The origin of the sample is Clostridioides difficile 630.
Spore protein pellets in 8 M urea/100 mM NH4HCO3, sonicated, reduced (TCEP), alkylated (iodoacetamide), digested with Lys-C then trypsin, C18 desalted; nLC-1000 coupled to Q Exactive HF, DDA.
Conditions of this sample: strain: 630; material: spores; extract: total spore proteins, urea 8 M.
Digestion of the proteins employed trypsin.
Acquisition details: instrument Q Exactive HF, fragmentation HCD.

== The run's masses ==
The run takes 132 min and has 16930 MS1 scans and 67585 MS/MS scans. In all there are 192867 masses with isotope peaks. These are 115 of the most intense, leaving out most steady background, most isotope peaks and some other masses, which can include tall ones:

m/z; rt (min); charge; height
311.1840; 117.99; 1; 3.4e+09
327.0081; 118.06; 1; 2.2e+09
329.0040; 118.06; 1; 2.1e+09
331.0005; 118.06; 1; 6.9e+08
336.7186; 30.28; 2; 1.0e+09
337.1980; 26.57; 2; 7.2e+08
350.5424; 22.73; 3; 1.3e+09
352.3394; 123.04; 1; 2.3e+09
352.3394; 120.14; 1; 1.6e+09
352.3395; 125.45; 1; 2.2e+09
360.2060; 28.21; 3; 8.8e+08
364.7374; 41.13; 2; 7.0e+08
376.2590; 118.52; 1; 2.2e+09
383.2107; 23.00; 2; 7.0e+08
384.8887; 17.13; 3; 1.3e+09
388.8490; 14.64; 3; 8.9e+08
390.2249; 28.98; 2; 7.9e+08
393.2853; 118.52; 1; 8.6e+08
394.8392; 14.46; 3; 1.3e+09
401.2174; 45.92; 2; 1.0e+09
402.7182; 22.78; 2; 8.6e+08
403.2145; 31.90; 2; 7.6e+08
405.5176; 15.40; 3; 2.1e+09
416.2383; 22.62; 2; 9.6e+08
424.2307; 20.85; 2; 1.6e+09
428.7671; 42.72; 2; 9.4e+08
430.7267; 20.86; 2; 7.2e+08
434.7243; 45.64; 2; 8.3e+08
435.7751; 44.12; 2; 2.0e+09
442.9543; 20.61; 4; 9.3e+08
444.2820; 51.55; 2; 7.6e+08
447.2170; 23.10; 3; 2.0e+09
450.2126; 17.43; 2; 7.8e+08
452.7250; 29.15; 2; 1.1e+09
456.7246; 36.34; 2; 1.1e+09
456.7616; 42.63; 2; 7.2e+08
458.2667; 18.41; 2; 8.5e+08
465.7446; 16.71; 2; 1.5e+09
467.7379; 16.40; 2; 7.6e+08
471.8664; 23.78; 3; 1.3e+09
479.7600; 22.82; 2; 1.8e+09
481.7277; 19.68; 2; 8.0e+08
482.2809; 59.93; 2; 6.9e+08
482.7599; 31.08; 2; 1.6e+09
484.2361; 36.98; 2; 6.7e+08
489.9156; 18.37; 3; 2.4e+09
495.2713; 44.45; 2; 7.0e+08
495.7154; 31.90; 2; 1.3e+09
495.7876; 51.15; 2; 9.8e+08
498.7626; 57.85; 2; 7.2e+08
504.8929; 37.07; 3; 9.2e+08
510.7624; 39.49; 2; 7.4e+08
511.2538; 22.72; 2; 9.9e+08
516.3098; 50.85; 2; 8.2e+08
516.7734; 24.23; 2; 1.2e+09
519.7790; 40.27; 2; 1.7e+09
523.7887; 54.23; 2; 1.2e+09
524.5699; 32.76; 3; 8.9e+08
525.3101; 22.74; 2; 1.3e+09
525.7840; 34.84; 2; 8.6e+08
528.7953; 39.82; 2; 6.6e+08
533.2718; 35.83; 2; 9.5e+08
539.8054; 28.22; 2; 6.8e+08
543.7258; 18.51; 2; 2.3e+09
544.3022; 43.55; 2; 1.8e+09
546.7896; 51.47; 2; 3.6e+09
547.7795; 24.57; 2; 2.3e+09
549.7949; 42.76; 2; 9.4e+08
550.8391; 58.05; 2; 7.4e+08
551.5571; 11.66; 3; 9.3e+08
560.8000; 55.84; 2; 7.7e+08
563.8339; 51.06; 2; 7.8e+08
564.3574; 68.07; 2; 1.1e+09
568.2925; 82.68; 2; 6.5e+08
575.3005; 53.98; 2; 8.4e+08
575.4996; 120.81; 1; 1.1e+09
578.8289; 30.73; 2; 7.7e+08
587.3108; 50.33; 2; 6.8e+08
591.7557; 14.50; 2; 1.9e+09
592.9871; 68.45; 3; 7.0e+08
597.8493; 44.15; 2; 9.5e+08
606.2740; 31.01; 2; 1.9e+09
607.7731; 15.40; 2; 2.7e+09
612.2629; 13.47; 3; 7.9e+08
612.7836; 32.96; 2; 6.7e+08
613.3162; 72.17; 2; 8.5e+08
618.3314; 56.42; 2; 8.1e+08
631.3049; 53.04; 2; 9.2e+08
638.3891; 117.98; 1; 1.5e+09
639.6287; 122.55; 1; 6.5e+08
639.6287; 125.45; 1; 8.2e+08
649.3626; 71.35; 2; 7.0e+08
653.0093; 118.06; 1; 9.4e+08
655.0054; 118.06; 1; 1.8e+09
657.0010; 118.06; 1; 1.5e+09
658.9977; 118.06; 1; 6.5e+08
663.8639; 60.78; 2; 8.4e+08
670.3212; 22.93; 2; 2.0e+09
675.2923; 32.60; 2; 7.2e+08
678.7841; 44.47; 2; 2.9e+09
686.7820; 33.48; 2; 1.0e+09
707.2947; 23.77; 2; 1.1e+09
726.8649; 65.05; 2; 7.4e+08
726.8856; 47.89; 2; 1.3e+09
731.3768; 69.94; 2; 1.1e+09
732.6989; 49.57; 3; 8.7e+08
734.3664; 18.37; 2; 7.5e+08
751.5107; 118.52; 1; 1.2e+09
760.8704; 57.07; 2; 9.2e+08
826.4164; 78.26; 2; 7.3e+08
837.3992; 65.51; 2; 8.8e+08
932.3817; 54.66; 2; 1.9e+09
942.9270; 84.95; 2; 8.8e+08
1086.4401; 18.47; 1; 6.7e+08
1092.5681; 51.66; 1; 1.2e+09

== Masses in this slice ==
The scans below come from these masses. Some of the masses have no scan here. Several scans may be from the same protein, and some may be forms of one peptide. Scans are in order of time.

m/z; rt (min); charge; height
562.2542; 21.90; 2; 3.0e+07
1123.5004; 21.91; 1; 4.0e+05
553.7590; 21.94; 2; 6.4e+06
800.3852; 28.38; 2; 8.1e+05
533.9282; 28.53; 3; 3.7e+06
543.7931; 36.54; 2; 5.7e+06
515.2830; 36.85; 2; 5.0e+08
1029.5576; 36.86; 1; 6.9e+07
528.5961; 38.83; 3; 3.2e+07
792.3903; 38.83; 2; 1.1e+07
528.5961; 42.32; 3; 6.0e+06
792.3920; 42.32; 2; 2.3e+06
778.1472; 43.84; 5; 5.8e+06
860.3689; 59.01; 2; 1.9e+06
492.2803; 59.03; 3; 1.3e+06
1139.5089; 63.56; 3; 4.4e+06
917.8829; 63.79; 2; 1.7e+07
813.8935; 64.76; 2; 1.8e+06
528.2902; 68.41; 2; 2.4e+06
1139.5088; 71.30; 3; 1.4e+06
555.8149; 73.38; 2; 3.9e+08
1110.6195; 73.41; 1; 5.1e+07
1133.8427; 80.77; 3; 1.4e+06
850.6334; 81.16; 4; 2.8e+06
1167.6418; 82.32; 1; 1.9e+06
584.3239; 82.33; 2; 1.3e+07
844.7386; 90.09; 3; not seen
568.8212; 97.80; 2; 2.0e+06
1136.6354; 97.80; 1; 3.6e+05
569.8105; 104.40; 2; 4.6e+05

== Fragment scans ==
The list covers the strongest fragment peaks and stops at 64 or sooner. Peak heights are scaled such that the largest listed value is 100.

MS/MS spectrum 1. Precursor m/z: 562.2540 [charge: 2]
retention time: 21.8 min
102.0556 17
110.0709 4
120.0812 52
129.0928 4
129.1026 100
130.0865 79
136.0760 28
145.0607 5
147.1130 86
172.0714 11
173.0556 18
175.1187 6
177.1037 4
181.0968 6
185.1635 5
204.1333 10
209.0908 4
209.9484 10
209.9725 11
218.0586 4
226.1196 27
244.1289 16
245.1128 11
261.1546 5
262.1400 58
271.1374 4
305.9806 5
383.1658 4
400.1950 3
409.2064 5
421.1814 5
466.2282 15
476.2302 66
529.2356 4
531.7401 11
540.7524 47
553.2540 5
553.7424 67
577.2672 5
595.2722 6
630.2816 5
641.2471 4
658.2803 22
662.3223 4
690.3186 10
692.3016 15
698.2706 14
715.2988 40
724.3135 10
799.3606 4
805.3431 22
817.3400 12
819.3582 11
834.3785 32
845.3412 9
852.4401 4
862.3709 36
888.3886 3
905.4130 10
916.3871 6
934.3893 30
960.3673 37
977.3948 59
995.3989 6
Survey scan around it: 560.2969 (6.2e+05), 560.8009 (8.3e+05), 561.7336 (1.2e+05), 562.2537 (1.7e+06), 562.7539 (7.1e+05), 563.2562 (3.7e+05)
Marked peaks: 102.0556 immonium E, 120.0812 immonium F, 129.1026 y1-H2O, 130.0865 y1-NH3, 145.0607 a1, 147.1130 y1, 173.0556 b1, 244.1289 y2-H2O, 245.1128 y2-NH3, 262.1400 y2, 383.1658 b3-NH3, 400.1950 b3, 409.2064 y3, 466.2282 y4, 476.2302 y8++, 529.2356 b4, 553.2540 prec-H2O++, 553.7424 prec-NH3++, 577.2672 y5-H2O, 595.2722 y5, 630.2816 a5, 641.2471 b5-NH3, 658.2803 b5, 698.2706 b6-NH3, 715.2988 b6, 724.3135 y6, 834.3785 a7, 845.3412 b7-NH3, 862.3709 b7, 960.3673 b8-NH3, 977.3948 b8
Match: (carb)-EAREEGFDK
Assignment confidence: 90%

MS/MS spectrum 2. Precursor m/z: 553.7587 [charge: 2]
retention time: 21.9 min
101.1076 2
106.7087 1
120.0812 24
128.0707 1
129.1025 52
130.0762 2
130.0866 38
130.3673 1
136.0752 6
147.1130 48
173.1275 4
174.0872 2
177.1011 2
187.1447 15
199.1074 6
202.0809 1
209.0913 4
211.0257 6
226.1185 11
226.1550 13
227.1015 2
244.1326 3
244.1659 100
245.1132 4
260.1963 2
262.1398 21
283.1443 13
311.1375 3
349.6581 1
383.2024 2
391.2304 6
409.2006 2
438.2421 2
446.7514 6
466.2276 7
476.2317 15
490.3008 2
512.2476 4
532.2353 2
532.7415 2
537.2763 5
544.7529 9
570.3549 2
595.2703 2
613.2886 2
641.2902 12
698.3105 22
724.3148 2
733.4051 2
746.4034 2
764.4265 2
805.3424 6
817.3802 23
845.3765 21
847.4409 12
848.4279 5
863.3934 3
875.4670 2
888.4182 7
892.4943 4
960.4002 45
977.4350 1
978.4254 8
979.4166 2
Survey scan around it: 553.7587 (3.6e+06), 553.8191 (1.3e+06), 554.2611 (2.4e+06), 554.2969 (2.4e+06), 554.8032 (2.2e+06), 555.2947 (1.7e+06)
Relative to scan 1, this peptide measures about 16.99 Da lighter. Shared peaks include that scan's y1, y2, y3, y4, y5, y6 and y8++. Moved by the same mass: scan 1's b3 to 383.2024, b4 to 512.2476, b5 to 641.2902, b6 to 698.3105, b7 to 845.3765.
Marked peaks: 101.1076 immonium K, 120.0812 immonium F, 128.0707 a1, 129.1025 y1-H2O, 130.0866 y1-NH3, 147.1130 y1, 199.1074 a2, 209.0913 b2-H2O, 227.1015 b2, 244.1326 y2-H2O, 245.1132 y2-NH3, 262.1398 y2, 349.6581 b6++, 383.2024 b3, 409.2006 y3, 466.2276 y4, 476.2317 y8++, 512.2476 b4, 544.7529 prec-H2O++, 595.2703 y5, 613.2886 a5, 641.2902 b5, 698.3105 b6, 724.3148 y6, 817.3802 a7, 845.3765 b7, 863.3934 y7-NH3, 960.4002 b8
Match: (+26)-EAREEGFDK
Assignment confidence: 80%

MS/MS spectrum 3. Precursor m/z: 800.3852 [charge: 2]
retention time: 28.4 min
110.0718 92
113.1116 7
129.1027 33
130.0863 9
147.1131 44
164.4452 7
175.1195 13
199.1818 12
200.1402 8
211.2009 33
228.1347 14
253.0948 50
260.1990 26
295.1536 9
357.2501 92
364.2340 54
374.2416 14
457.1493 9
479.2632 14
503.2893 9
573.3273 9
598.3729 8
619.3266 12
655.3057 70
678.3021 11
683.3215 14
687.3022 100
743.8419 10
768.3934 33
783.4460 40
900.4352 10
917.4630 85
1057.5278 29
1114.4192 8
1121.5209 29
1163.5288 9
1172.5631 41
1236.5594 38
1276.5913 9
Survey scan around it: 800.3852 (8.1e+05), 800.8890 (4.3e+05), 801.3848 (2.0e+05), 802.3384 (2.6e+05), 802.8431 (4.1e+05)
Marked peaks: 110.0718 immonium H, 129.1027 y1-H2O, 130.0863 y1-NH3, 147.1131 y1, 199.1818 a2, 200.1402 NL-CO internal, 228.1347 NL internal, 253.0948 HD internal, 260.1990 y2, 364.2340 b3, 374.2416 y3, 457.1493 HDGM(ox) internal, 479.2632 b4, 503.2893 y4, 619.3266 b6-CH4SO, 655.3057 y12-CH4SO++, 678.3021 y12-H2O++, 683.3215 b6, 687.3022 y12++, 743.8419 y13++, 768.3934 prec-CH4SO++, 900.4352 y8-NH3, 917.4630 y8, 1057.5278 y10-CH4SO, 1121.5209 y10, 1236.5594 y11, 1276.5913 b12-CH4SO
Match: LLHDGM(ox)PSTEENLK
Assignment confidence: 99%

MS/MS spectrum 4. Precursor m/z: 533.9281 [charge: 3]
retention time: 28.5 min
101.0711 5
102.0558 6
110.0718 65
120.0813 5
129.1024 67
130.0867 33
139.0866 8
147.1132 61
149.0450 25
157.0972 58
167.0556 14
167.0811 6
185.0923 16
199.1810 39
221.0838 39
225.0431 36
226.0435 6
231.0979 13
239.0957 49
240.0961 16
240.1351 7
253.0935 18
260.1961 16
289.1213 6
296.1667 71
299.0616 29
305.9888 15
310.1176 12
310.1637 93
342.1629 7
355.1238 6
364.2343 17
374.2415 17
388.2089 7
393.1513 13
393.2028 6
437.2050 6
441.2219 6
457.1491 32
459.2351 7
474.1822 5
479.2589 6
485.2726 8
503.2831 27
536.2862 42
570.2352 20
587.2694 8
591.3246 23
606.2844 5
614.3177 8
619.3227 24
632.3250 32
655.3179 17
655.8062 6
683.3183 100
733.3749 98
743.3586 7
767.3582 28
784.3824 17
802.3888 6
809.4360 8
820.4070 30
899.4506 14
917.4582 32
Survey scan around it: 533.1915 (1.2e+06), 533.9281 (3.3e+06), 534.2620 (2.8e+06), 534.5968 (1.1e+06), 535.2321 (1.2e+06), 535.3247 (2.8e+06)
Same neutral mass as scan 3, in a different charge state and at about the same time. The peaks in common include scan 3's b3, b4, b6, y1, y2, y3, y4 and y8.
Marked peaks: 102.0558 immonium E, 110.0718 immonium H, 129.1024 y1-H2O, 130.0867 y1-NH3, 147.1132 y1, 157.0972 PS-CO internal, 167.0811 PS-H2O internal, 185.0923 PS internal, 199.1810 a2, 231.0979 TE internal, 240.1351 b4++, 253.0935 HD internal, 260.1961 y2, 310.1176 HDG internal, 342.1629 b6++, 364.2343 b3, 374.2415 y3, 457.1491 HDGM(ox) internal, 459.2351 y8++, 474.1822 TEEN internal, 479.2589 b4, 485.2726 y4-H2O, 503.2831 y4, 536.2862 b5, 614.3177 y5-H2O, 619.3227 b6-CH4SO, 632.3250 y5, 683.3183 b6, 733.3749 y6, 802.3888 y7-H2O, 820.4070 y7, 899.4506 y8-H2O, 917.4582 y8
Match: LLHDGM(ox)PSTEENLK
Assignment confidence: 99%

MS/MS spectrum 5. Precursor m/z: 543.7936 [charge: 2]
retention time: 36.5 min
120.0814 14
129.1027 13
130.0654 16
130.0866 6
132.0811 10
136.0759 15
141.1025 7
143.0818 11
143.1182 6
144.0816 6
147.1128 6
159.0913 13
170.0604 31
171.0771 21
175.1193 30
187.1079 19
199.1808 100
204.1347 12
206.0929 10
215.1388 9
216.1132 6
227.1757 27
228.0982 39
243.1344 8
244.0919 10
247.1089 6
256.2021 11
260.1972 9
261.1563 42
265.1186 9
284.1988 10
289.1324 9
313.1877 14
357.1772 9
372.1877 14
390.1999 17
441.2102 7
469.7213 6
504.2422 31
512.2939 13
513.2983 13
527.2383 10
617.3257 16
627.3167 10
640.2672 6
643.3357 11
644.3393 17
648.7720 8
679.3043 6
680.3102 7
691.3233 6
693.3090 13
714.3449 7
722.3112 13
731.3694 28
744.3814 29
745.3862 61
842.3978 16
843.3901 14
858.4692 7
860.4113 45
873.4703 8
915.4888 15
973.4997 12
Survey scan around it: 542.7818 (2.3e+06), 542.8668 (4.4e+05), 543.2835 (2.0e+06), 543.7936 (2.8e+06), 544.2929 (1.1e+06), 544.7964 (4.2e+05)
Marked peaks: 129.1027 y1-H2O, 130.0866 y1-NH3, 147.1128 y1, 187.1079 y2-NH3, 199.1808 a2, 204.1347 y2, 227.1757 b2, 357.1772 LEN internal, 372.1877 y3-H2O, 390.1999 y3, 504.2422 y4, 617.3257 y5, 714.3449 y6-NH3, 731.3694 y6, 842.3978 y7-H2O, 843.3901 y7-NH3, 860.4113 y7, 973.4997 y8
Match: LLENLNE(cam)GK
Assignment confidence: 70%
Runners-up: LLENLNEGK(cam) [5%]
Positional isomers that this scan does not fully resolve.

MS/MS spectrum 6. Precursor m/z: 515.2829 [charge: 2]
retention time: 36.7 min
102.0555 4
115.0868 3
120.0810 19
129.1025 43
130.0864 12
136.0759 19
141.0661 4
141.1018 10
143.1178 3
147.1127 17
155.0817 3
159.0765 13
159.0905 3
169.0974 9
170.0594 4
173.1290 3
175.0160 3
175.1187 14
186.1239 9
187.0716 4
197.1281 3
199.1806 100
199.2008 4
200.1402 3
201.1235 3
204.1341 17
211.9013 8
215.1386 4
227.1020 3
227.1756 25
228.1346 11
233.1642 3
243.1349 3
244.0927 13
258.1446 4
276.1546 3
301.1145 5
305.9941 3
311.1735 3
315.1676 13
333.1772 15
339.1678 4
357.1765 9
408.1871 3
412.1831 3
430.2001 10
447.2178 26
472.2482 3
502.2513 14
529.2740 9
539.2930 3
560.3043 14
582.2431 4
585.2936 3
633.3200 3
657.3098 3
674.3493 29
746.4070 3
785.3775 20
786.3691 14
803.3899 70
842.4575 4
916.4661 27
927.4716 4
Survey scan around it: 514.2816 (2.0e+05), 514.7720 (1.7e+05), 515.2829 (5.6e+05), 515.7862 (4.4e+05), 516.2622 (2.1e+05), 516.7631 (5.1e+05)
Marked peaks: 102.0555 immonium E, 129.1025 y1-H2O, 130.0864 y1-NH3, 147.1127 y1, 159.0765 EG-CO internal, 186.1239 y2-H2O, 187.0716 EG internal, 199.1806 a2, 200.1402 NL-CO internal, 204.1341 y2, 215.1386 LE-CO internal, 227.1756 b2, 228.1346 NL internal, 243.1349 LE internal, 244.0927 EN internal, 301.1145 NEG internal, 315.1676 y3-H2O, 333.1772 y3, 339.1678 LEN-H2O internal, 357.1765 LEN internal, 447.2178 y4, 560.3043 y5, 674.3493 y6, 785.3775 y7-H2O, 786.3691 y7-NH3, 803.3899 y7, 916.4661 y8
Match: LLENLNEGK
Assignment confidence: 99%

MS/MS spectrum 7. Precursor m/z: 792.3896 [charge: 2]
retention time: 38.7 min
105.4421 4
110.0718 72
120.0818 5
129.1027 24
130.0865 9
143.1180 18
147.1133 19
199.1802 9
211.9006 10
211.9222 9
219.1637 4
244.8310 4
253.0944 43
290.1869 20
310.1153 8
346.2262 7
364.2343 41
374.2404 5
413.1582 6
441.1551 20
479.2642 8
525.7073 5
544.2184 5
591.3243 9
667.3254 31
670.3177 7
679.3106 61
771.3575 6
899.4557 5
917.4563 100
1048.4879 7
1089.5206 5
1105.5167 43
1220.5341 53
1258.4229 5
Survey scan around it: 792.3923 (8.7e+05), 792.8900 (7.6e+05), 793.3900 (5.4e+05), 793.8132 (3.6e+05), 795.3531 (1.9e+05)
Against scan 3, this peptide measures about 15.99 Da lighter. Recurring here: that scan's b3, b4, y1, y3 and y8. Shifted by that mass, divided by the ion's charge: scan 3's b6 to 667.3254, y10 to 1105.5167, y12++ to 679.3106.
Marked peaks: 110.0718 immonium H, 129.1027 y1-H2O, 130.0865 y1-NH3, 147.1133 y1, 199.1802 a2, 253.0944 HD internal, 310.1153 HDG internal, 346.2262 b3-H2O, 364.2343 b3, 374.2404 y3, 441.1551 HDGM internal, 479.2642 b4, 667.3254 b6, 679.3106 y12++, 899.4557 y8-H2O, 917.4563 y8, 1048.4879 y9, 1105.5167 y10, 1220.5341 y11
Match: LLHDGMPSTEENLK
Assignment confidence: 99%

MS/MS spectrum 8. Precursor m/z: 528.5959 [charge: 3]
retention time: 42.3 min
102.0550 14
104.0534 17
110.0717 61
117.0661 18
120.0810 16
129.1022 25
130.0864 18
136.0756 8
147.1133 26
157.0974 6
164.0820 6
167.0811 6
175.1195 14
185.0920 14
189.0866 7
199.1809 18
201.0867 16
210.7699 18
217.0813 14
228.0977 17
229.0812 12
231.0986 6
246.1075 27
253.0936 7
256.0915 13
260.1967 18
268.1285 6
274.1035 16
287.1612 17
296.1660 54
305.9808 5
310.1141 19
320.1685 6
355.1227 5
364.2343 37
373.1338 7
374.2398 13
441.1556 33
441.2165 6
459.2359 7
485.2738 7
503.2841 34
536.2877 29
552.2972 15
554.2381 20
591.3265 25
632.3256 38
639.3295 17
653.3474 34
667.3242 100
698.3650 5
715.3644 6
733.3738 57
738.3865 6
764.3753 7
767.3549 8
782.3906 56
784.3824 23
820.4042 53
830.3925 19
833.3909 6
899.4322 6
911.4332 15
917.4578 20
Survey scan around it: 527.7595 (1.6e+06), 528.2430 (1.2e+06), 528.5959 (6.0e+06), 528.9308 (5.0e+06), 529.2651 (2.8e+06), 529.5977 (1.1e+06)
The same neutral mass as scan 7, in a different charge state, but 4 min later. Recurring here: scan 7's b3, b6, y1, y3 and y8.
Marked peaks: 102.0550 immonium E, 104.0534 immonium M, 110.0717 immonium H, 129.1022 y1-H2O, 130.0864 y1-NH3, 147.1133 y1, 157.0974 PS-CO internal, 167.0811 PS-H2O internal, 185.0920 PS internal, 189.0866 ST internal, 199.1809 a2, 231.0986 TE internal, 253.0936 HD internal, 260.1967 y2, 310.1141 HDG internal, 355.1227 EEN-H2O internal, 364.2343 b3, 373.1338 EEN internal, 374.2398 y3, 441.1556 HDGM internal, 459.2359 y8++, 485.2738 y4-H2O, 503.2841 y4, 536.2877 b5, 632.3256 y5, 639.3295 a6, 667.3242 b6, 715.3644 y6-H2O, 733.3738 y6, 764.3753 b7, 820.4042 y7, 833.3909 b8-H2O, 917.4578 y8
Match: LLHDGMPSTEENLK
Assignment confidence: 99%

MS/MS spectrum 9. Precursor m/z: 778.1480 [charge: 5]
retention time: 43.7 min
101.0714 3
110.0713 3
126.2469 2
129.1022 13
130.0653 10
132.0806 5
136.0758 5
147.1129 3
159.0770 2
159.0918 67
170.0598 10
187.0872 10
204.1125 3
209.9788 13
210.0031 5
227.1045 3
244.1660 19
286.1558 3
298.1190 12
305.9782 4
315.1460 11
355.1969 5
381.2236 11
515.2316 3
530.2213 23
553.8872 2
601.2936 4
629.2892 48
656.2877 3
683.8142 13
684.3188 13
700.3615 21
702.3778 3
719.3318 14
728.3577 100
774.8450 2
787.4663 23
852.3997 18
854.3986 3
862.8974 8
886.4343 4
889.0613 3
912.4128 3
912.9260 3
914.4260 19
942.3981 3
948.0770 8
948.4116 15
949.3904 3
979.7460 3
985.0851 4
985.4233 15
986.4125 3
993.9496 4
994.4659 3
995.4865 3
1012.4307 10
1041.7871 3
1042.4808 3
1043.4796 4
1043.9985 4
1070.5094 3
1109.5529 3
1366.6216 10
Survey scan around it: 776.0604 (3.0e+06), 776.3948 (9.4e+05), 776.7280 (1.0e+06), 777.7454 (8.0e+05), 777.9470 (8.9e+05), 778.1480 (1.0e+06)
Marked peaks: 101.0714 immonium Q, 110.0713 immonium H, 129.1022 y1-H2O, 136.0758 immonium Y, 147.1129 y1, 159.0770 GT internal, 159.0918 immonium W, 244.1660 y2, 286.1558 VW internal, 315.1460 b5++, 355.1969 PEK internal, 381.2236 y3, 530.2213 b4, 601.2936 a5, 629.2892 b5, 656.2877 y5, 683.8142 y11++, 684.3188 y11++ iso1, 700.3615 a6, 719.3318 y12++, 728.3577 b6, 774.8450 y13-H2O++, 852.3997 y7, 862.8974 y15++, 886.4343 a7, 912.4128 y16++, 914.4260 b7, 948.0770 y24+++, 948.4116 y24+++ iso1, 949.3904 b15++, 985.4233 y17-NH3++, 993.9496 y17++, 1012.4307 y8, 1042.4808 b8, 1043.4796 y18++, 1366.6216 y11
Match: RDEEVVWQC(cam)QNC(cam)GHVYVGTEAPEKC(cam)PVC(cam)DHPK as its M+3 isotope
Assignment confidence: 95%

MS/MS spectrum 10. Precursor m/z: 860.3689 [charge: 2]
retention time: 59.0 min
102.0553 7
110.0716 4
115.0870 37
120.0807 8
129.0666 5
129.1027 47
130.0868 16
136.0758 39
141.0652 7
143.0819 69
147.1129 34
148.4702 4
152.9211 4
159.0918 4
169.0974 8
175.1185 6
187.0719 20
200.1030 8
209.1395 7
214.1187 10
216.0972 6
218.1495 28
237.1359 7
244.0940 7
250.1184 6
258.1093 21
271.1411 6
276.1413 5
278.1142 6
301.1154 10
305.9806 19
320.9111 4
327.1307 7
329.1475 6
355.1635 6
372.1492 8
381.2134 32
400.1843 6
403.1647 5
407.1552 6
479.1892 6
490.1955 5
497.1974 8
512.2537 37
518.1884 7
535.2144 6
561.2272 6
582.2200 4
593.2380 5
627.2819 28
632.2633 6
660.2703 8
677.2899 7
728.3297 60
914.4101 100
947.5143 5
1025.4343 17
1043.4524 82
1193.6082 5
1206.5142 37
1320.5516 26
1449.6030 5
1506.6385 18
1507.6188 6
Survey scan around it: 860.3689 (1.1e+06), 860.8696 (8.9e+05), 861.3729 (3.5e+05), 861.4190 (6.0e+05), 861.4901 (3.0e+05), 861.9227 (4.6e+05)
Marked peaks: 102.0553 immonium E, 115.0870 a2, 129.0666 AG internal, 129.1027 y1-H2O, 130.0868 y1-NH3, 136.0758 immonium Y, 143.0819 b2, 147.1129 y1, 159.0918 immonium W, 187.0719 GE internal, 200.1030 AAG internal, 214.1187 b3, 216.0972 EN-CO internal, 218.1495 y2, 244.0940 EN internal, 250.1184 NY-CO internal, 258.1093 AGE internal, 271.1411 b4, 278.1142 NY internal, 301.1154 GEN internal, 329.1475 AAGE internal, 372.1492 AGEN internal, 381.2134 y3, 400.1843 b5, 403.1647 WTD internal, 407.1552 ENY internal, 497.1974 b6-NH3, 512.2537 y4, 593.2380 NYEW internal, 627.2819 y5, 660.2703 b7-NH3, 677.2899 b7, 728.3297 y6, 914.4101 y7, 1025.4343 y8-H2O, 1043.4524 y8, 1206.5142 y9, 1320.5516 y10, 1449.6030 y11
Match: AAAGENYEWTDMYAK
Assignment confidence: 99%

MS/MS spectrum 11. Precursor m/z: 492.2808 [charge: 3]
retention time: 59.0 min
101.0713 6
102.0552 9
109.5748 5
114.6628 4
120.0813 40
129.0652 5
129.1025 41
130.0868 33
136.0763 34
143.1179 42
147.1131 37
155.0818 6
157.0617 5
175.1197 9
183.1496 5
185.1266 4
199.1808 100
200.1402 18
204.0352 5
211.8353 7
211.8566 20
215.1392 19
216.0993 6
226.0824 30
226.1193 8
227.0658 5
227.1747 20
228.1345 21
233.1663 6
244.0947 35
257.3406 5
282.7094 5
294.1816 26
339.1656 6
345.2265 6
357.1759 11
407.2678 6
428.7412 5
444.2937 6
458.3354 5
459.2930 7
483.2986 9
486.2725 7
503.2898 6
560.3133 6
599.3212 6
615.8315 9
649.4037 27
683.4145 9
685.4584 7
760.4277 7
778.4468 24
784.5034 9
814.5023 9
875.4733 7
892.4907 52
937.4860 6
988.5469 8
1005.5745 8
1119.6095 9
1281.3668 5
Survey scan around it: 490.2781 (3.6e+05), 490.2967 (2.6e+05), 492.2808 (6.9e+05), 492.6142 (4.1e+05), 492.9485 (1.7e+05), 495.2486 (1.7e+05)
Against scan 6, this peptide measures about 445.27 Da heavier. Shared peaks include that scan's b2 and y1. Shifted by that mass: that scan's y2 to 649.4037 (y5 here), y3 to 778.4468 (y6 here), y4 to 892.4907 (y7 here), y5 to 1005.5745 (y8 here), y6 to 1119.6095 (y9 here).
Marked peaks: 102.0552 immonium E, 120.0813 immonium F, 129.1025 y1-H2O, 130.0868 y1-NH3, 147.1131 y1, 199.1808 a2, 200.1402 NL-CO internal, 216.0993 EN-CO internal, 226.0824 EN-H2O internal, 227.1747 b2, 228.1345 NL internal, 244.0947 EN internal, 294.1816 y2, 339.1656 LEN-H2O internal, 357.1759 LEN internal, 407.2678 y3, 486.2725 prec-H2O+++, 503.2898 y8++, 560.3133 y9++, 615.8315 y10-H2O++, 649.4037 y5, 778.4468 y6, 892.4907 y7, 988.5469 y8-NH3, 1005.5745 y8, 1119.6095 y9
Match: LLENLNEGK(cam)IFK
Assignment confidence: 75%

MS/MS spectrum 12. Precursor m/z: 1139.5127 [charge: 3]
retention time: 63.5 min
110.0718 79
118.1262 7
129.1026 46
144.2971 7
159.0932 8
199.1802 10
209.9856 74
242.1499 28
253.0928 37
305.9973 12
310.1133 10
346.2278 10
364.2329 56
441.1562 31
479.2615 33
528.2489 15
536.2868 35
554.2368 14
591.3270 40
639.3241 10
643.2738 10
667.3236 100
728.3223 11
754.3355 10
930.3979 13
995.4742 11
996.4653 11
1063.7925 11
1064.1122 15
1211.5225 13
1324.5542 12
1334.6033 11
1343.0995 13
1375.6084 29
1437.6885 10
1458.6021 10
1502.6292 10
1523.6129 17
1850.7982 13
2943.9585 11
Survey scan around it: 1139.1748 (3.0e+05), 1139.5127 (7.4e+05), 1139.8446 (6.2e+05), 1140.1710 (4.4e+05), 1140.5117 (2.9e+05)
Relative to scan 4, this peptide measures about 1816.75 Da heavier. The peaks in common include scan 4's b3, b4 and b5.
Marked peaks: 110.0718 immonium H, 129.1026 y1-H2O, 159.0932 immonium W, 199.1802 a2, 253.0928 HD internal, 310.1133 HDG internal, 346.2278 b3-H2O, 364.2329 b3, 441.1562 HDGM internal, 479.2615 b4, 528.2489 y4, 536.2868 b5, 639.3241 a6, 643.2738 y5, 667.3236 b6, 930.3979 y7, 1064.1122 y28+++, 1375.6084 y24++, 1437.6885 b13, 1523.6129 y12
Match: LLHDGMPSTEENLKDAAAGEN(deam)YEWTDM(ox)YAK
Assignment confidence: 70%
Runners-up: LLHDGMPSTEENLKDAAAGENYEWTDM(ox)YAK as its M+1 isotope [15%]
A deamidated peptide is hard to tell from a heavier isotope of the unmodified one.

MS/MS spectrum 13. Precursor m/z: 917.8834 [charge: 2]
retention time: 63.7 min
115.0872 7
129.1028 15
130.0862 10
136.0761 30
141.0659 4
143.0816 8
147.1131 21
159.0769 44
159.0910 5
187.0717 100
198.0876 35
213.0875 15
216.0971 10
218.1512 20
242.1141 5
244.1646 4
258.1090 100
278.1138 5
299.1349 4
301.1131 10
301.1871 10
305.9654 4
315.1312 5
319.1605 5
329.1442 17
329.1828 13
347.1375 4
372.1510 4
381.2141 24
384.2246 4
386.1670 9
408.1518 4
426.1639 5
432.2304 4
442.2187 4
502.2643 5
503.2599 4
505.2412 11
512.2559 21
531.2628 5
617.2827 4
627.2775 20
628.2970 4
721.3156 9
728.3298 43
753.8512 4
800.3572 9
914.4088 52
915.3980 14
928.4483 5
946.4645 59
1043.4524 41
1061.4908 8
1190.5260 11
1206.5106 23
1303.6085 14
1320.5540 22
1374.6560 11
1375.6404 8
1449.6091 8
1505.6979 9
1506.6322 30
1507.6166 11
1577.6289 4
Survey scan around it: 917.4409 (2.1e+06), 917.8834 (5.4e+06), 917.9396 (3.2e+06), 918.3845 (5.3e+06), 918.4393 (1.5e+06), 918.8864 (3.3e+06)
Compared with scan 10, the neutral mass is about 115.03 Da heavier. The peaks in common include that scan's y4, y5, y6, y7, y8, y9, y10 and y11. Moved by the same mass: scan 10's b2 to 258.1090 (b3 here), b3 to 329.1442 (b4 here), b4 to 386.1670 (b5 here).
Marked peaks: 115.0872 AA-CO internal, 129.1028 y1-H2O, 130.0862 y1-NH3, 136.0761 immonium Y, 143.0816 AA internal, 147.1131 y1, 159.0769 a2, 159.0910 immonium W, 187.0717 b2, 218.1512 y2, 258.1090 b3, 278.1138 NY internal, 301.1131 GEN internal, 329.1442 b4, 372.1510 AGEN internal, 381.2141 y3, 386.1670 b5, 512.2559 y4, 627.2775 y5, 728.3298 y6, 914.4088 y7, 1043.4524 y8, 1206.5106 y9, 1320.5540 y10, 1449.6091 y11, 1506.6322 y12
Match: DAAAGENYEWTDMYAK
Assignment confidence: 99%

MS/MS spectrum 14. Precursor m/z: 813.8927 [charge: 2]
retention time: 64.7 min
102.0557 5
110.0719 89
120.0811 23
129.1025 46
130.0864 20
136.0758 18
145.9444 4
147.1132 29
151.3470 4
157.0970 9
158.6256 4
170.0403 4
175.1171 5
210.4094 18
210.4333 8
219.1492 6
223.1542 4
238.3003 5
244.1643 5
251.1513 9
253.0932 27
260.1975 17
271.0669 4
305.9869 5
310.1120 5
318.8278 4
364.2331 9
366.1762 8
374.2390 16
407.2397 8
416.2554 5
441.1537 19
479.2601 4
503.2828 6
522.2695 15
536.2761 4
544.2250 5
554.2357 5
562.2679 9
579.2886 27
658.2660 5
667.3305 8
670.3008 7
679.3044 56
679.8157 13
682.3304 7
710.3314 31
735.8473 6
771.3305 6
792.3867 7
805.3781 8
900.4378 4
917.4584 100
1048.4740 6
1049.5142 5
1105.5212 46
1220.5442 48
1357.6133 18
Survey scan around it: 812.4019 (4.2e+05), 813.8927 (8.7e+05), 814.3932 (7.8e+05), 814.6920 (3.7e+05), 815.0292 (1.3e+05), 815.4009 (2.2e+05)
Compared with scan 8, the neutral mass is about 43.00 Da heavier. Shared peaks include that scan's y1, y2, y3, y4 and y8. Moved by the same mass: that scan's b3 to 407.2397, b5 to 579.2886, b6 to 710.3314.
Marked peaks: 102.0557 immonium E, 110.0719 immonium H, 129.1025 a1, 130.0864 y1-NH3, 147.1132 y1, 157.0970 b1, 223.1542 LH-CO internal, 251.1513 LH internal, 253.0932 HD internal, 260.1975 y2, 366.1762 LHD internal, 374.2390 y3, 407.2397 b3, 441.1537 HDGM internal, 503.2828 y4, 522.2695 b4, 544.2250 PSTEE internal, 579.2886 b5, 658.2660 PSTEEN internal, 670.3008 y12-H2O++, 679.3044 y12++, 682.3304 a6, 710.3314 b6, 735.8473 y13++, 805.3781 prec-NH3++, 900.4378 y8-NH3, 917.4584 y8, 1105.5212 y10, 1220.5442 y11, 1357.6133 y12
Match: (carb)-LLHDGMPSTEENLK
Assignment confidence: 85%

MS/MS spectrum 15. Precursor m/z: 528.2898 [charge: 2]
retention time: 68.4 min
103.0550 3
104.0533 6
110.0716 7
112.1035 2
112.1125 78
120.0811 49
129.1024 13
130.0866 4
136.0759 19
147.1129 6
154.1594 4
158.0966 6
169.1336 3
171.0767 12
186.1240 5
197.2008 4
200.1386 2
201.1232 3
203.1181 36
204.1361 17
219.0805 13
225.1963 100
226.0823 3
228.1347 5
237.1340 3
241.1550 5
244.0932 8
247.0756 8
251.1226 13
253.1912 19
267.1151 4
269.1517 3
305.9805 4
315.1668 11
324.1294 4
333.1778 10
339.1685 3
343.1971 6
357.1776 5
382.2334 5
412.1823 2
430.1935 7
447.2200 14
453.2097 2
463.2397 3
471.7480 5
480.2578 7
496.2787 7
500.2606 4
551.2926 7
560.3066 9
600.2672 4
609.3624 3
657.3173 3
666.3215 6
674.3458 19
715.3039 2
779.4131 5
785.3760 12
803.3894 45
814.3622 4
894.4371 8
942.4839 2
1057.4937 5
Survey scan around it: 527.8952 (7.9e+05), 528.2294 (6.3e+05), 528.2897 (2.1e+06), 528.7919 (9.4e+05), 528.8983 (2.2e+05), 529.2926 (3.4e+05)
Marked peaks: -
Match: no reliable match

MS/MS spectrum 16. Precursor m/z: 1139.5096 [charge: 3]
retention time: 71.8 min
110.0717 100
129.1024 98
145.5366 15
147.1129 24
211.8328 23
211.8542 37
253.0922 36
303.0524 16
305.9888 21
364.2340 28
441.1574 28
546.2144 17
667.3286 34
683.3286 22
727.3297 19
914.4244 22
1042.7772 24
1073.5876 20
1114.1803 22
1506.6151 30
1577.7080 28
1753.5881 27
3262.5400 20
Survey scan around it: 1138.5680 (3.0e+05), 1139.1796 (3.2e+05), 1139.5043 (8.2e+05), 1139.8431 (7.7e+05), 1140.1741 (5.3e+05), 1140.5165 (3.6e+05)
Marked peaks: 110.0717 immonium H, 129.1024 y1-H2O, 147.1129 y1, 364.2340 b3, 683.3286 b6, 727.3297 b13++, 914.4244 y7, 1506.6151 y12
Match: LLHDGM(ox)PSTEENLKDAAAGENYEWTDMYAK as its M+1 isotope
Assignment confidence: 55%
Runners-up: LLHDGMPSTEENLKDAAAGENYEWTDM(ox)YAK as its M+1 isotope [5%]
Positional isomers that this scan does not fully resolve.

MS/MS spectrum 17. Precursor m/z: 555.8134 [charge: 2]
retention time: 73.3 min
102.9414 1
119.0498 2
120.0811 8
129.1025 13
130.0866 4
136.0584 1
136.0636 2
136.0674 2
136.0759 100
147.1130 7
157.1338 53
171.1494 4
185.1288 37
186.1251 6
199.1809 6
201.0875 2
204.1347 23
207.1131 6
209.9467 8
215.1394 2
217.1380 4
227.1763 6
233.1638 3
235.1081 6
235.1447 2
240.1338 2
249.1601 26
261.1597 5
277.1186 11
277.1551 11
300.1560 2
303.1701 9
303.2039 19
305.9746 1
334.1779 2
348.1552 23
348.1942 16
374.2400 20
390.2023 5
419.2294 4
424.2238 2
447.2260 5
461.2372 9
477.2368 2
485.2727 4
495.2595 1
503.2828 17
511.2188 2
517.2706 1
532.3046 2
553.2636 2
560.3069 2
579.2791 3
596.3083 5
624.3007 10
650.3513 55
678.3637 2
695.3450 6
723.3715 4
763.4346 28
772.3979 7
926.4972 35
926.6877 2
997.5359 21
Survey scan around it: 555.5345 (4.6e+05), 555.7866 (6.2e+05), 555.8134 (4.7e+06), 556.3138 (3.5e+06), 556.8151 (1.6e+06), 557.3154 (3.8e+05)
Marked peaks: 120.0811 immonium F, 129.1025 y1-H2O, 130.0866 y1-NH3, 136.0759 immonium Y, 147.1130 y1, 157.1338 a2, 185.1288 b2, 186.1251 y2-H2O, 201.0875 EA internal, 204.1347 y2, 207.1131 AY-CO internal, 233.1638 LF-CO internal, 235.1081 AY internal, 249.1601 YL-CO internal, 261.1597 LF internal, 277.1186 FE internal, 277.1551 YL internal, 300.1560 EAV internal, 303.2039 y3, 348.1552 FEA internal, 348.1942 b3, 374.2400 y4, 390.2023 LFE internal, 424.2238 YLF internal, 447.2260 FEAV internal, 461.2372 LFEA internal, 485.2727 y5-H2O, 495.2595 AYLF internal, 503.2828 y5, 553.2636 YLFE internal, 650.3513 y6, 763.4346 y7, 926.4972 y8, 997.5359 y9
Match: IAYLFEAVGK
Assignment confidence: 99%

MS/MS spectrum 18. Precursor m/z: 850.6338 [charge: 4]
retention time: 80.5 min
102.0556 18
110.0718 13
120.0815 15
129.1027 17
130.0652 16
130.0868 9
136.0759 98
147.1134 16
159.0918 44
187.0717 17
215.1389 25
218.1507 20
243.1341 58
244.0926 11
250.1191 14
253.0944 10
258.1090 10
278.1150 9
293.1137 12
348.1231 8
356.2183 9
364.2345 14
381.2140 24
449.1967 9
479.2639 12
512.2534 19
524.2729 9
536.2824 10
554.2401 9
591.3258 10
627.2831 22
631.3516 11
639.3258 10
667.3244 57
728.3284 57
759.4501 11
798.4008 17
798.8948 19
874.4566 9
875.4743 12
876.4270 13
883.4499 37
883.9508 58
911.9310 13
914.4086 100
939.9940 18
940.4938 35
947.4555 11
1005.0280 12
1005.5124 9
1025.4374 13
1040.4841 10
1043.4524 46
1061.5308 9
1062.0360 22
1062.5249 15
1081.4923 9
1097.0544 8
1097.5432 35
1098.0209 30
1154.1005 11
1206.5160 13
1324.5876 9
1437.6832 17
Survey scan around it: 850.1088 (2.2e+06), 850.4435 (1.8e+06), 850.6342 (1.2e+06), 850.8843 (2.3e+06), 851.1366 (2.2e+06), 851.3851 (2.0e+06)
Compared with scan 13, this peptide measures about 1564.75 Da heavier. Shared peaks include scan 13's y2, y3, y4, y5, y6, y7, y8 and y9.
Marked peaks: 102.0556 immonium E, 110.0718 immonium H, 129.1027 y1-H2O, 130.0868 y1-NH3, 136.0759 immonium Y, 147.1134 y1, 159.0918 immonium W, 187.0717 DA internal, 218.1507 y2, 244.0926 EN internal, 250.1191 NY-CO internal, 253.0944 HD internal, 258.1090 DAA internal, 278.1150 NY internal, 293.1137 YE internal, 348.1231 TDM internal, 364.2345 b3, 381.2140 y3, 449.1967 y7-NH3++, 479.2639 b4, 512.2534 y4, 536.2824 b5, 627.2831 y5, 639.3258 a6, 667.3244 b6, 728.3284 y6, 876.4270 b16++, 911.9310 b17++, 914.4086 y7, 947.4555 b18++, 1025.4374 y8-H2O, 1040.4841 b20++, 1043.4524 y8, 1081.4923 b10, 1206.5160 y9, 1324.5876 b12, 1437.6832 b13
Match: LLHDGMPSTEENLKDAAAGENYEWTDMYAK
Assignment confidence: 99%

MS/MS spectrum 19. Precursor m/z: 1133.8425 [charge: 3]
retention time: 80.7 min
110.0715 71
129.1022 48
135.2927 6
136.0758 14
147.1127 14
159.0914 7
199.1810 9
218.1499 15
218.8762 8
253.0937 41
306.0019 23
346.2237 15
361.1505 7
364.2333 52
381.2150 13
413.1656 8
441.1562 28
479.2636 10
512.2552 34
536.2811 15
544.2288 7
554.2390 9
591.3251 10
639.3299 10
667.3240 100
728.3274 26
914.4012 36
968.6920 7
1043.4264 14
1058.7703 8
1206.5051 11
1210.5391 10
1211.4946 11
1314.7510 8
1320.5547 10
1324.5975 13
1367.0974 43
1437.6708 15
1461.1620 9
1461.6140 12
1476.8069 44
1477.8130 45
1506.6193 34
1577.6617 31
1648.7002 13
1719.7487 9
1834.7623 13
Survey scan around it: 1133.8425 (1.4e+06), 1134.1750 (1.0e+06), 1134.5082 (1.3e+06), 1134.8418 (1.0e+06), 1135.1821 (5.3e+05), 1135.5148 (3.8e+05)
Same neutral mass as scan 18, at another charge and at about the same time. Shared peaks include scan 18's b13, y1, y2, y3, y4, y6, y7 and y9.
Marked peaks: 110.0715 immonium H, 129.1022 y1-H2O, 136.0758 immonium Y, 147.1127 y1, 159.0914 immonium W, 199.1810 a2, 218.1499 y2, 253.0937 HD internal, 346.2237 b3-H2O, 364.2333 b3, 381.2150 y3, 441.1562 HDGM internal, 479.2636 b4, 512.2552 y4, 536.2811 b5, 544.2288 PSTEE internal, 639.3299 a6, 667.3240 b6, 728.3274 y6, 914.4012 y7, 1206.5051 y9, 1210.5391 b11, 1320.5547 y10, 1324.5975 b12, 1367.0974 y24++, 1437.6708 b13, 1506.6193 y12, 1577.6617 y13, 1648.7002 y14, 1719.7487 y15, 1834.7623 y16
Match: LLHDGMPSTEENLKDAAAGENYEWTDMYAK
Assignment confidence: 99%

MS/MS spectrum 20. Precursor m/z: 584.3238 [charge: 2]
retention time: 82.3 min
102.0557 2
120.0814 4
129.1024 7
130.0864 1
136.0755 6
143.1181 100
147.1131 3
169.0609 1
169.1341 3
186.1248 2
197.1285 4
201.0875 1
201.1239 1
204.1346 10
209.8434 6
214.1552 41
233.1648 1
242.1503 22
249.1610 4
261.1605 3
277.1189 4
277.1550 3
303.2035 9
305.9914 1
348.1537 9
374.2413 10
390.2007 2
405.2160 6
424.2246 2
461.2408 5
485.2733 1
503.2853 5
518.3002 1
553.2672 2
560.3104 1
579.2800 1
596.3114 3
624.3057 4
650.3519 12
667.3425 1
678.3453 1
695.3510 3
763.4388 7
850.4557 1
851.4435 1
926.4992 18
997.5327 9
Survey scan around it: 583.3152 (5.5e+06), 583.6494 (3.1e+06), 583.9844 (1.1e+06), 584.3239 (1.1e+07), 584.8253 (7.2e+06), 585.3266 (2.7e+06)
Against scan 17, this peptide measures about 57.02 Da heavier. The peaks in common include scan 17's y2, y3, y4, y5, y6, y7, y8 and y9. Shifted by that mass: that scan's b2 to 242.1503, b3 to 405.2160.
Marked peaks: 102.0557 immonium E, 120.0814 immonium F, 129.1024 y1-H2O, 130.0864 y1-NH3, 136.0755 immonium Y, 143.1181 a1, 147.1131 y1, 186.1248 y2-H2O, 201.0875 EA internal, 204.1346 y2, 214.1552 a2, 233.1648 LF-CO internal, 242.1503 b2, 249.1610 YL-CO internal, 261.1605 LF internal, 277.1189 FE internal, 277.1550 YL internal, 303.2035 y3, 348.1537 FEA internal, 374.2413 y4, 390.2007 LFE internal, 405.2160 b3, 424.2246 YLF internal, 461.2408 LFEA internal, 485.2733 y5-H2O, 503.2853 y5, 518.3002 b4, 553.2672 YLFE internal, 650.3519 y6, 763.4388 y7, 926.4992 y8, 997.5327 y9
Match: (cam)-IAYLFEAVGK
Assignment confidence: 85%

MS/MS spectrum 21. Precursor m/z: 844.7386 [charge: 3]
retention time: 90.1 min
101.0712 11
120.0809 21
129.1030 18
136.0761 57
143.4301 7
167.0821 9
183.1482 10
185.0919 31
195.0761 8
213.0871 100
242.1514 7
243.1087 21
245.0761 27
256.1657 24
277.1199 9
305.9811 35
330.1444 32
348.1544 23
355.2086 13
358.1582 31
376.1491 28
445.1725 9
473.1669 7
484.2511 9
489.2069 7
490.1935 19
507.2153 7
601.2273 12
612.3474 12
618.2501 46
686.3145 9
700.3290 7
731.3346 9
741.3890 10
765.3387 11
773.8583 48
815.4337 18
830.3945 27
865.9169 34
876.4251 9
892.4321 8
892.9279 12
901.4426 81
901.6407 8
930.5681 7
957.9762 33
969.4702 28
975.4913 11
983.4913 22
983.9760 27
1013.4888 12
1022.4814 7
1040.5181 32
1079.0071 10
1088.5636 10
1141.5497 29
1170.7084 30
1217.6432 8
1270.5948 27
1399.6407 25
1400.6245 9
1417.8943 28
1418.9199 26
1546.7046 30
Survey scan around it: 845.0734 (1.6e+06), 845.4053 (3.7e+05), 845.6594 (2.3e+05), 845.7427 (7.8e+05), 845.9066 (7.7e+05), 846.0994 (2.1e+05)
Marked peaks: 101.0712 immonium Q, 120.0809 immonium F, 129.1030 y1-H2O, 136.0761 immonium Y, 185.0919 a2, 195.0761 b2-H2O, 213.0871 b2, 242.1514 QI internal, 243.1087 NQ internal, 256.1657 IAA internal, 277.1199 FE internal, 348.1544 a3, 355.2086 y3, 376.1491 b3, 473.1669 b4-NH3, 484.2511 y4, 490.1935 b4, 601.2273 b5-NH3, 612.3474 y5, 618.2501 b5, 700.3290 y12++, 731.3346 b6, 741.3890 y6, 765.3387 y13-NH3++, 773.8583 y13++, 830.3945 y14++, 865.9169 y15++, 892.4321 y16-H2O++, 892.9279 y16-NH3++, 901.4426 y16++, 957.9762 y17++, 969.4702 y8, 1013.4888 y18-NH3++, 1022.4814 y9-H2O, 1040.5181 y9, 1141.5497 y10, 1270.5948 y11, 1399.6407 y12, 1546.7046 y13
Match: (+26)-EGYNQIAAIFEETANNEKEHAK
Assignment confidence: 90%

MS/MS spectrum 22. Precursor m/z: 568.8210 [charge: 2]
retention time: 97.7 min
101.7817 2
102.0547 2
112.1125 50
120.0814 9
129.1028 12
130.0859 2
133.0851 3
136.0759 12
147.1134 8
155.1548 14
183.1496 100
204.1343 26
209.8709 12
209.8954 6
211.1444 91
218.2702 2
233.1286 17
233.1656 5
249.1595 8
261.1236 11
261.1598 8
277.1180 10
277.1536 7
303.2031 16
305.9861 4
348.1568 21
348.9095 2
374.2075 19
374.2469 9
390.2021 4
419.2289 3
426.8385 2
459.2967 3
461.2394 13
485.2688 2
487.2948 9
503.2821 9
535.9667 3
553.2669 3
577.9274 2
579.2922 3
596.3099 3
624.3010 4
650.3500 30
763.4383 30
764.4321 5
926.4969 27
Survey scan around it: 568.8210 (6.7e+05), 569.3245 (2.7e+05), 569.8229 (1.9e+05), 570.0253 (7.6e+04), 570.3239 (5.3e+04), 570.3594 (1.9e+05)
Compared with scan 17, the neutral mass is about 26.02 Da heavier. Shared peaks include that scan's y1, y2, y3, y4, y5, y6, y7 and y8. Moved by the same mass: scan 17's b2 to 211.1444, b3 to 374.2075.
Marked peaks: 102.0547 immonium E, 112.1125 a1, 120.0814 immonium F, 129.1028 y1-H2O, 130.0859 y1-NH3, 136.0759 immonium Y, 147.1134 y1, 183.1496 a2, 204.1343 y2, 211.1444 b2, 233.1656 LF-CO internal, 249.1595 YL-CO internal, 261.1598 LF internal, 277.1180 FE internal, 277.1536 YL internal, 303.2031 y3, 348.1568 FEA internal, 374.2075 b3, 374.2469 y4, 390.2021 LFE internal, 459.2967 a4, 461.2394 LFEA internal, 485.2688 y5-H2O, 487.2948 b4, 503.2821 y5, 553.2669 YLFE internal, 650.3500 y6, 763.4383 y7, 926.4969 y8
Match: (+26)-IAYLFEAVGK
Assignment confidence: 85%

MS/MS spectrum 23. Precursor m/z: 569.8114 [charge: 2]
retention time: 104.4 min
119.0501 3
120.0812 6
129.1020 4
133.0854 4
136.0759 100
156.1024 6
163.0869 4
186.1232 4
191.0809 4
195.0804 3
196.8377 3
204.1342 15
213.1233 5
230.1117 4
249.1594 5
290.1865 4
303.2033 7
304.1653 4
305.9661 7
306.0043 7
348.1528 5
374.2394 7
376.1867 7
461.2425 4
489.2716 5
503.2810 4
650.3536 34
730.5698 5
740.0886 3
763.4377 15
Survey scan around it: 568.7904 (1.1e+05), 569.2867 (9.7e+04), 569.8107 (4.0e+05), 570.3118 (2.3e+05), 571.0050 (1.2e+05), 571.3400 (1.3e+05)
Compared with scan 17, this peptide measures about 28.00 Da heavier. The peaks in common include scan 17's y2, y3, y4, y5, y6 and y7. Shifted by that mass: scan 17's b2 to 213.1233, b3 to 376.1867.
Marked peaks: 120.0812 immonium F, 129.1020 y1-H2O, 136.0759 immonium Y, 186.1232 y2-H2O, 204.1342 y2, 213.1233 b2, 303.2033 y3, 348.1528 FEA internal, 374.2394 y4, 376.1867 b3, 461.2425 LFEA internal, 489.2716 b4, 503.2810 y5, 650.3536 y6, 763.4377 y7
Match: (fo)-IAYLFEAVGK
Assignment confidence: 85%

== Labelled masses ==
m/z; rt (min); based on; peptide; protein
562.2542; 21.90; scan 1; (carb)-EAREEGFDK; rbr
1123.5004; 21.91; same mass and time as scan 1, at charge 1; (carb)-EAREEGFDK; rbr
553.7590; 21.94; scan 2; (+26)-EAREEGFDK (uncertain); rbr, if the peptide is right
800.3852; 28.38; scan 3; LLHDGM(ox)PSTEENLK; rbr
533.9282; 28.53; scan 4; LLHDGM(ox)PSTEENLK; rbr
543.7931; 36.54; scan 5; LLENLNE(cam)GK (uncertain); rbr, if the peptide is right
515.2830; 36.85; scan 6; LLENLNEGK; rbr
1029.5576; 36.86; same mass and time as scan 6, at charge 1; LLENLNEGK; rbr
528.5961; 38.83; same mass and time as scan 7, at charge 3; LLHDGMPSTEENLK; rbr
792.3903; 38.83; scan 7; LLHDGMPSTEENLK; rbr
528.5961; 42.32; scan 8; LLHDGMPSTEENLK; rbr
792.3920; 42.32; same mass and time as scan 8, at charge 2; LLHDGMPSTEENLK; rbr
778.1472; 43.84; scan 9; RDEEVVWQC(cam)QNC(cam)GHVYVGTEAPEKC(cam)PVC(cam)DHPK as its M+3 isotope; rbr
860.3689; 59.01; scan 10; AAAGENYEWTDMYAK; rbr
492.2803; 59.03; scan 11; LLENLNEGK(cam)IFK (uncertain); rbr, if the peptide is right
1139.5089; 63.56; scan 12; LLHDGMPSTEENLKDAAAGEN(deam)YEWTDM(ox)YAK (uncertain); rbr
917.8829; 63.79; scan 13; DAAAGENYEWTDMYAK; rbr
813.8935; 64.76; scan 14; (carb)-LLHDGMPSTEENLK; rbr
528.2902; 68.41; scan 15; unassigned; -
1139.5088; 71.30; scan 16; LLHDGM(ox)PSTEENLKDAAAGENYEWTDMYAK as its M+1 isotope (uncertain); rbr, if the peptide is right
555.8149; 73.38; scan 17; IAYLFEAVGK; rbr
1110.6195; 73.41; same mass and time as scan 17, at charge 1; IAYLFEAVGK; rbr
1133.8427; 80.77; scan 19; LLHDGMPSTEENLKDAAAGENYEWTDMYAK; rbr
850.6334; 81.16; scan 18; LLHDGMPSTEENLKDAAAGENYEWTDMYAK; rbr
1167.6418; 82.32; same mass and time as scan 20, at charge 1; (cam)-IAYLFEAVGK; rbr
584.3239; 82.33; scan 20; (cam)-IAYLFEAVGK; rbr
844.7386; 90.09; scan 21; (+26)-EGYNQIAAIFEETANNEKEHAK; rbr
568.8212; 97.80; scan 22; (+26)-IAYLFEAVGK; rbr
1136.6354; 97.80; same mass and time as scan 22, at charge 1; (+26)-IAYLFEAVGK; rbr
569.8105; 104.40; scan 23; (fo)-IAYLFEAVGK; rbr

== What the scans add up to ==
- Scans 1, 3, 4, 6, 7, 8, 9, 10, 12, 13, 14, 17, 18, 19, 20, 21, 22 and 23: 9 peptides of Rubrerythrin (rbr, Q18A24). These scans cover residues 36-57, 62-91, 95-113, 125-133 and 137-168 of its 178 residues. Scans 2, 5, 11 and 16 may belong here too.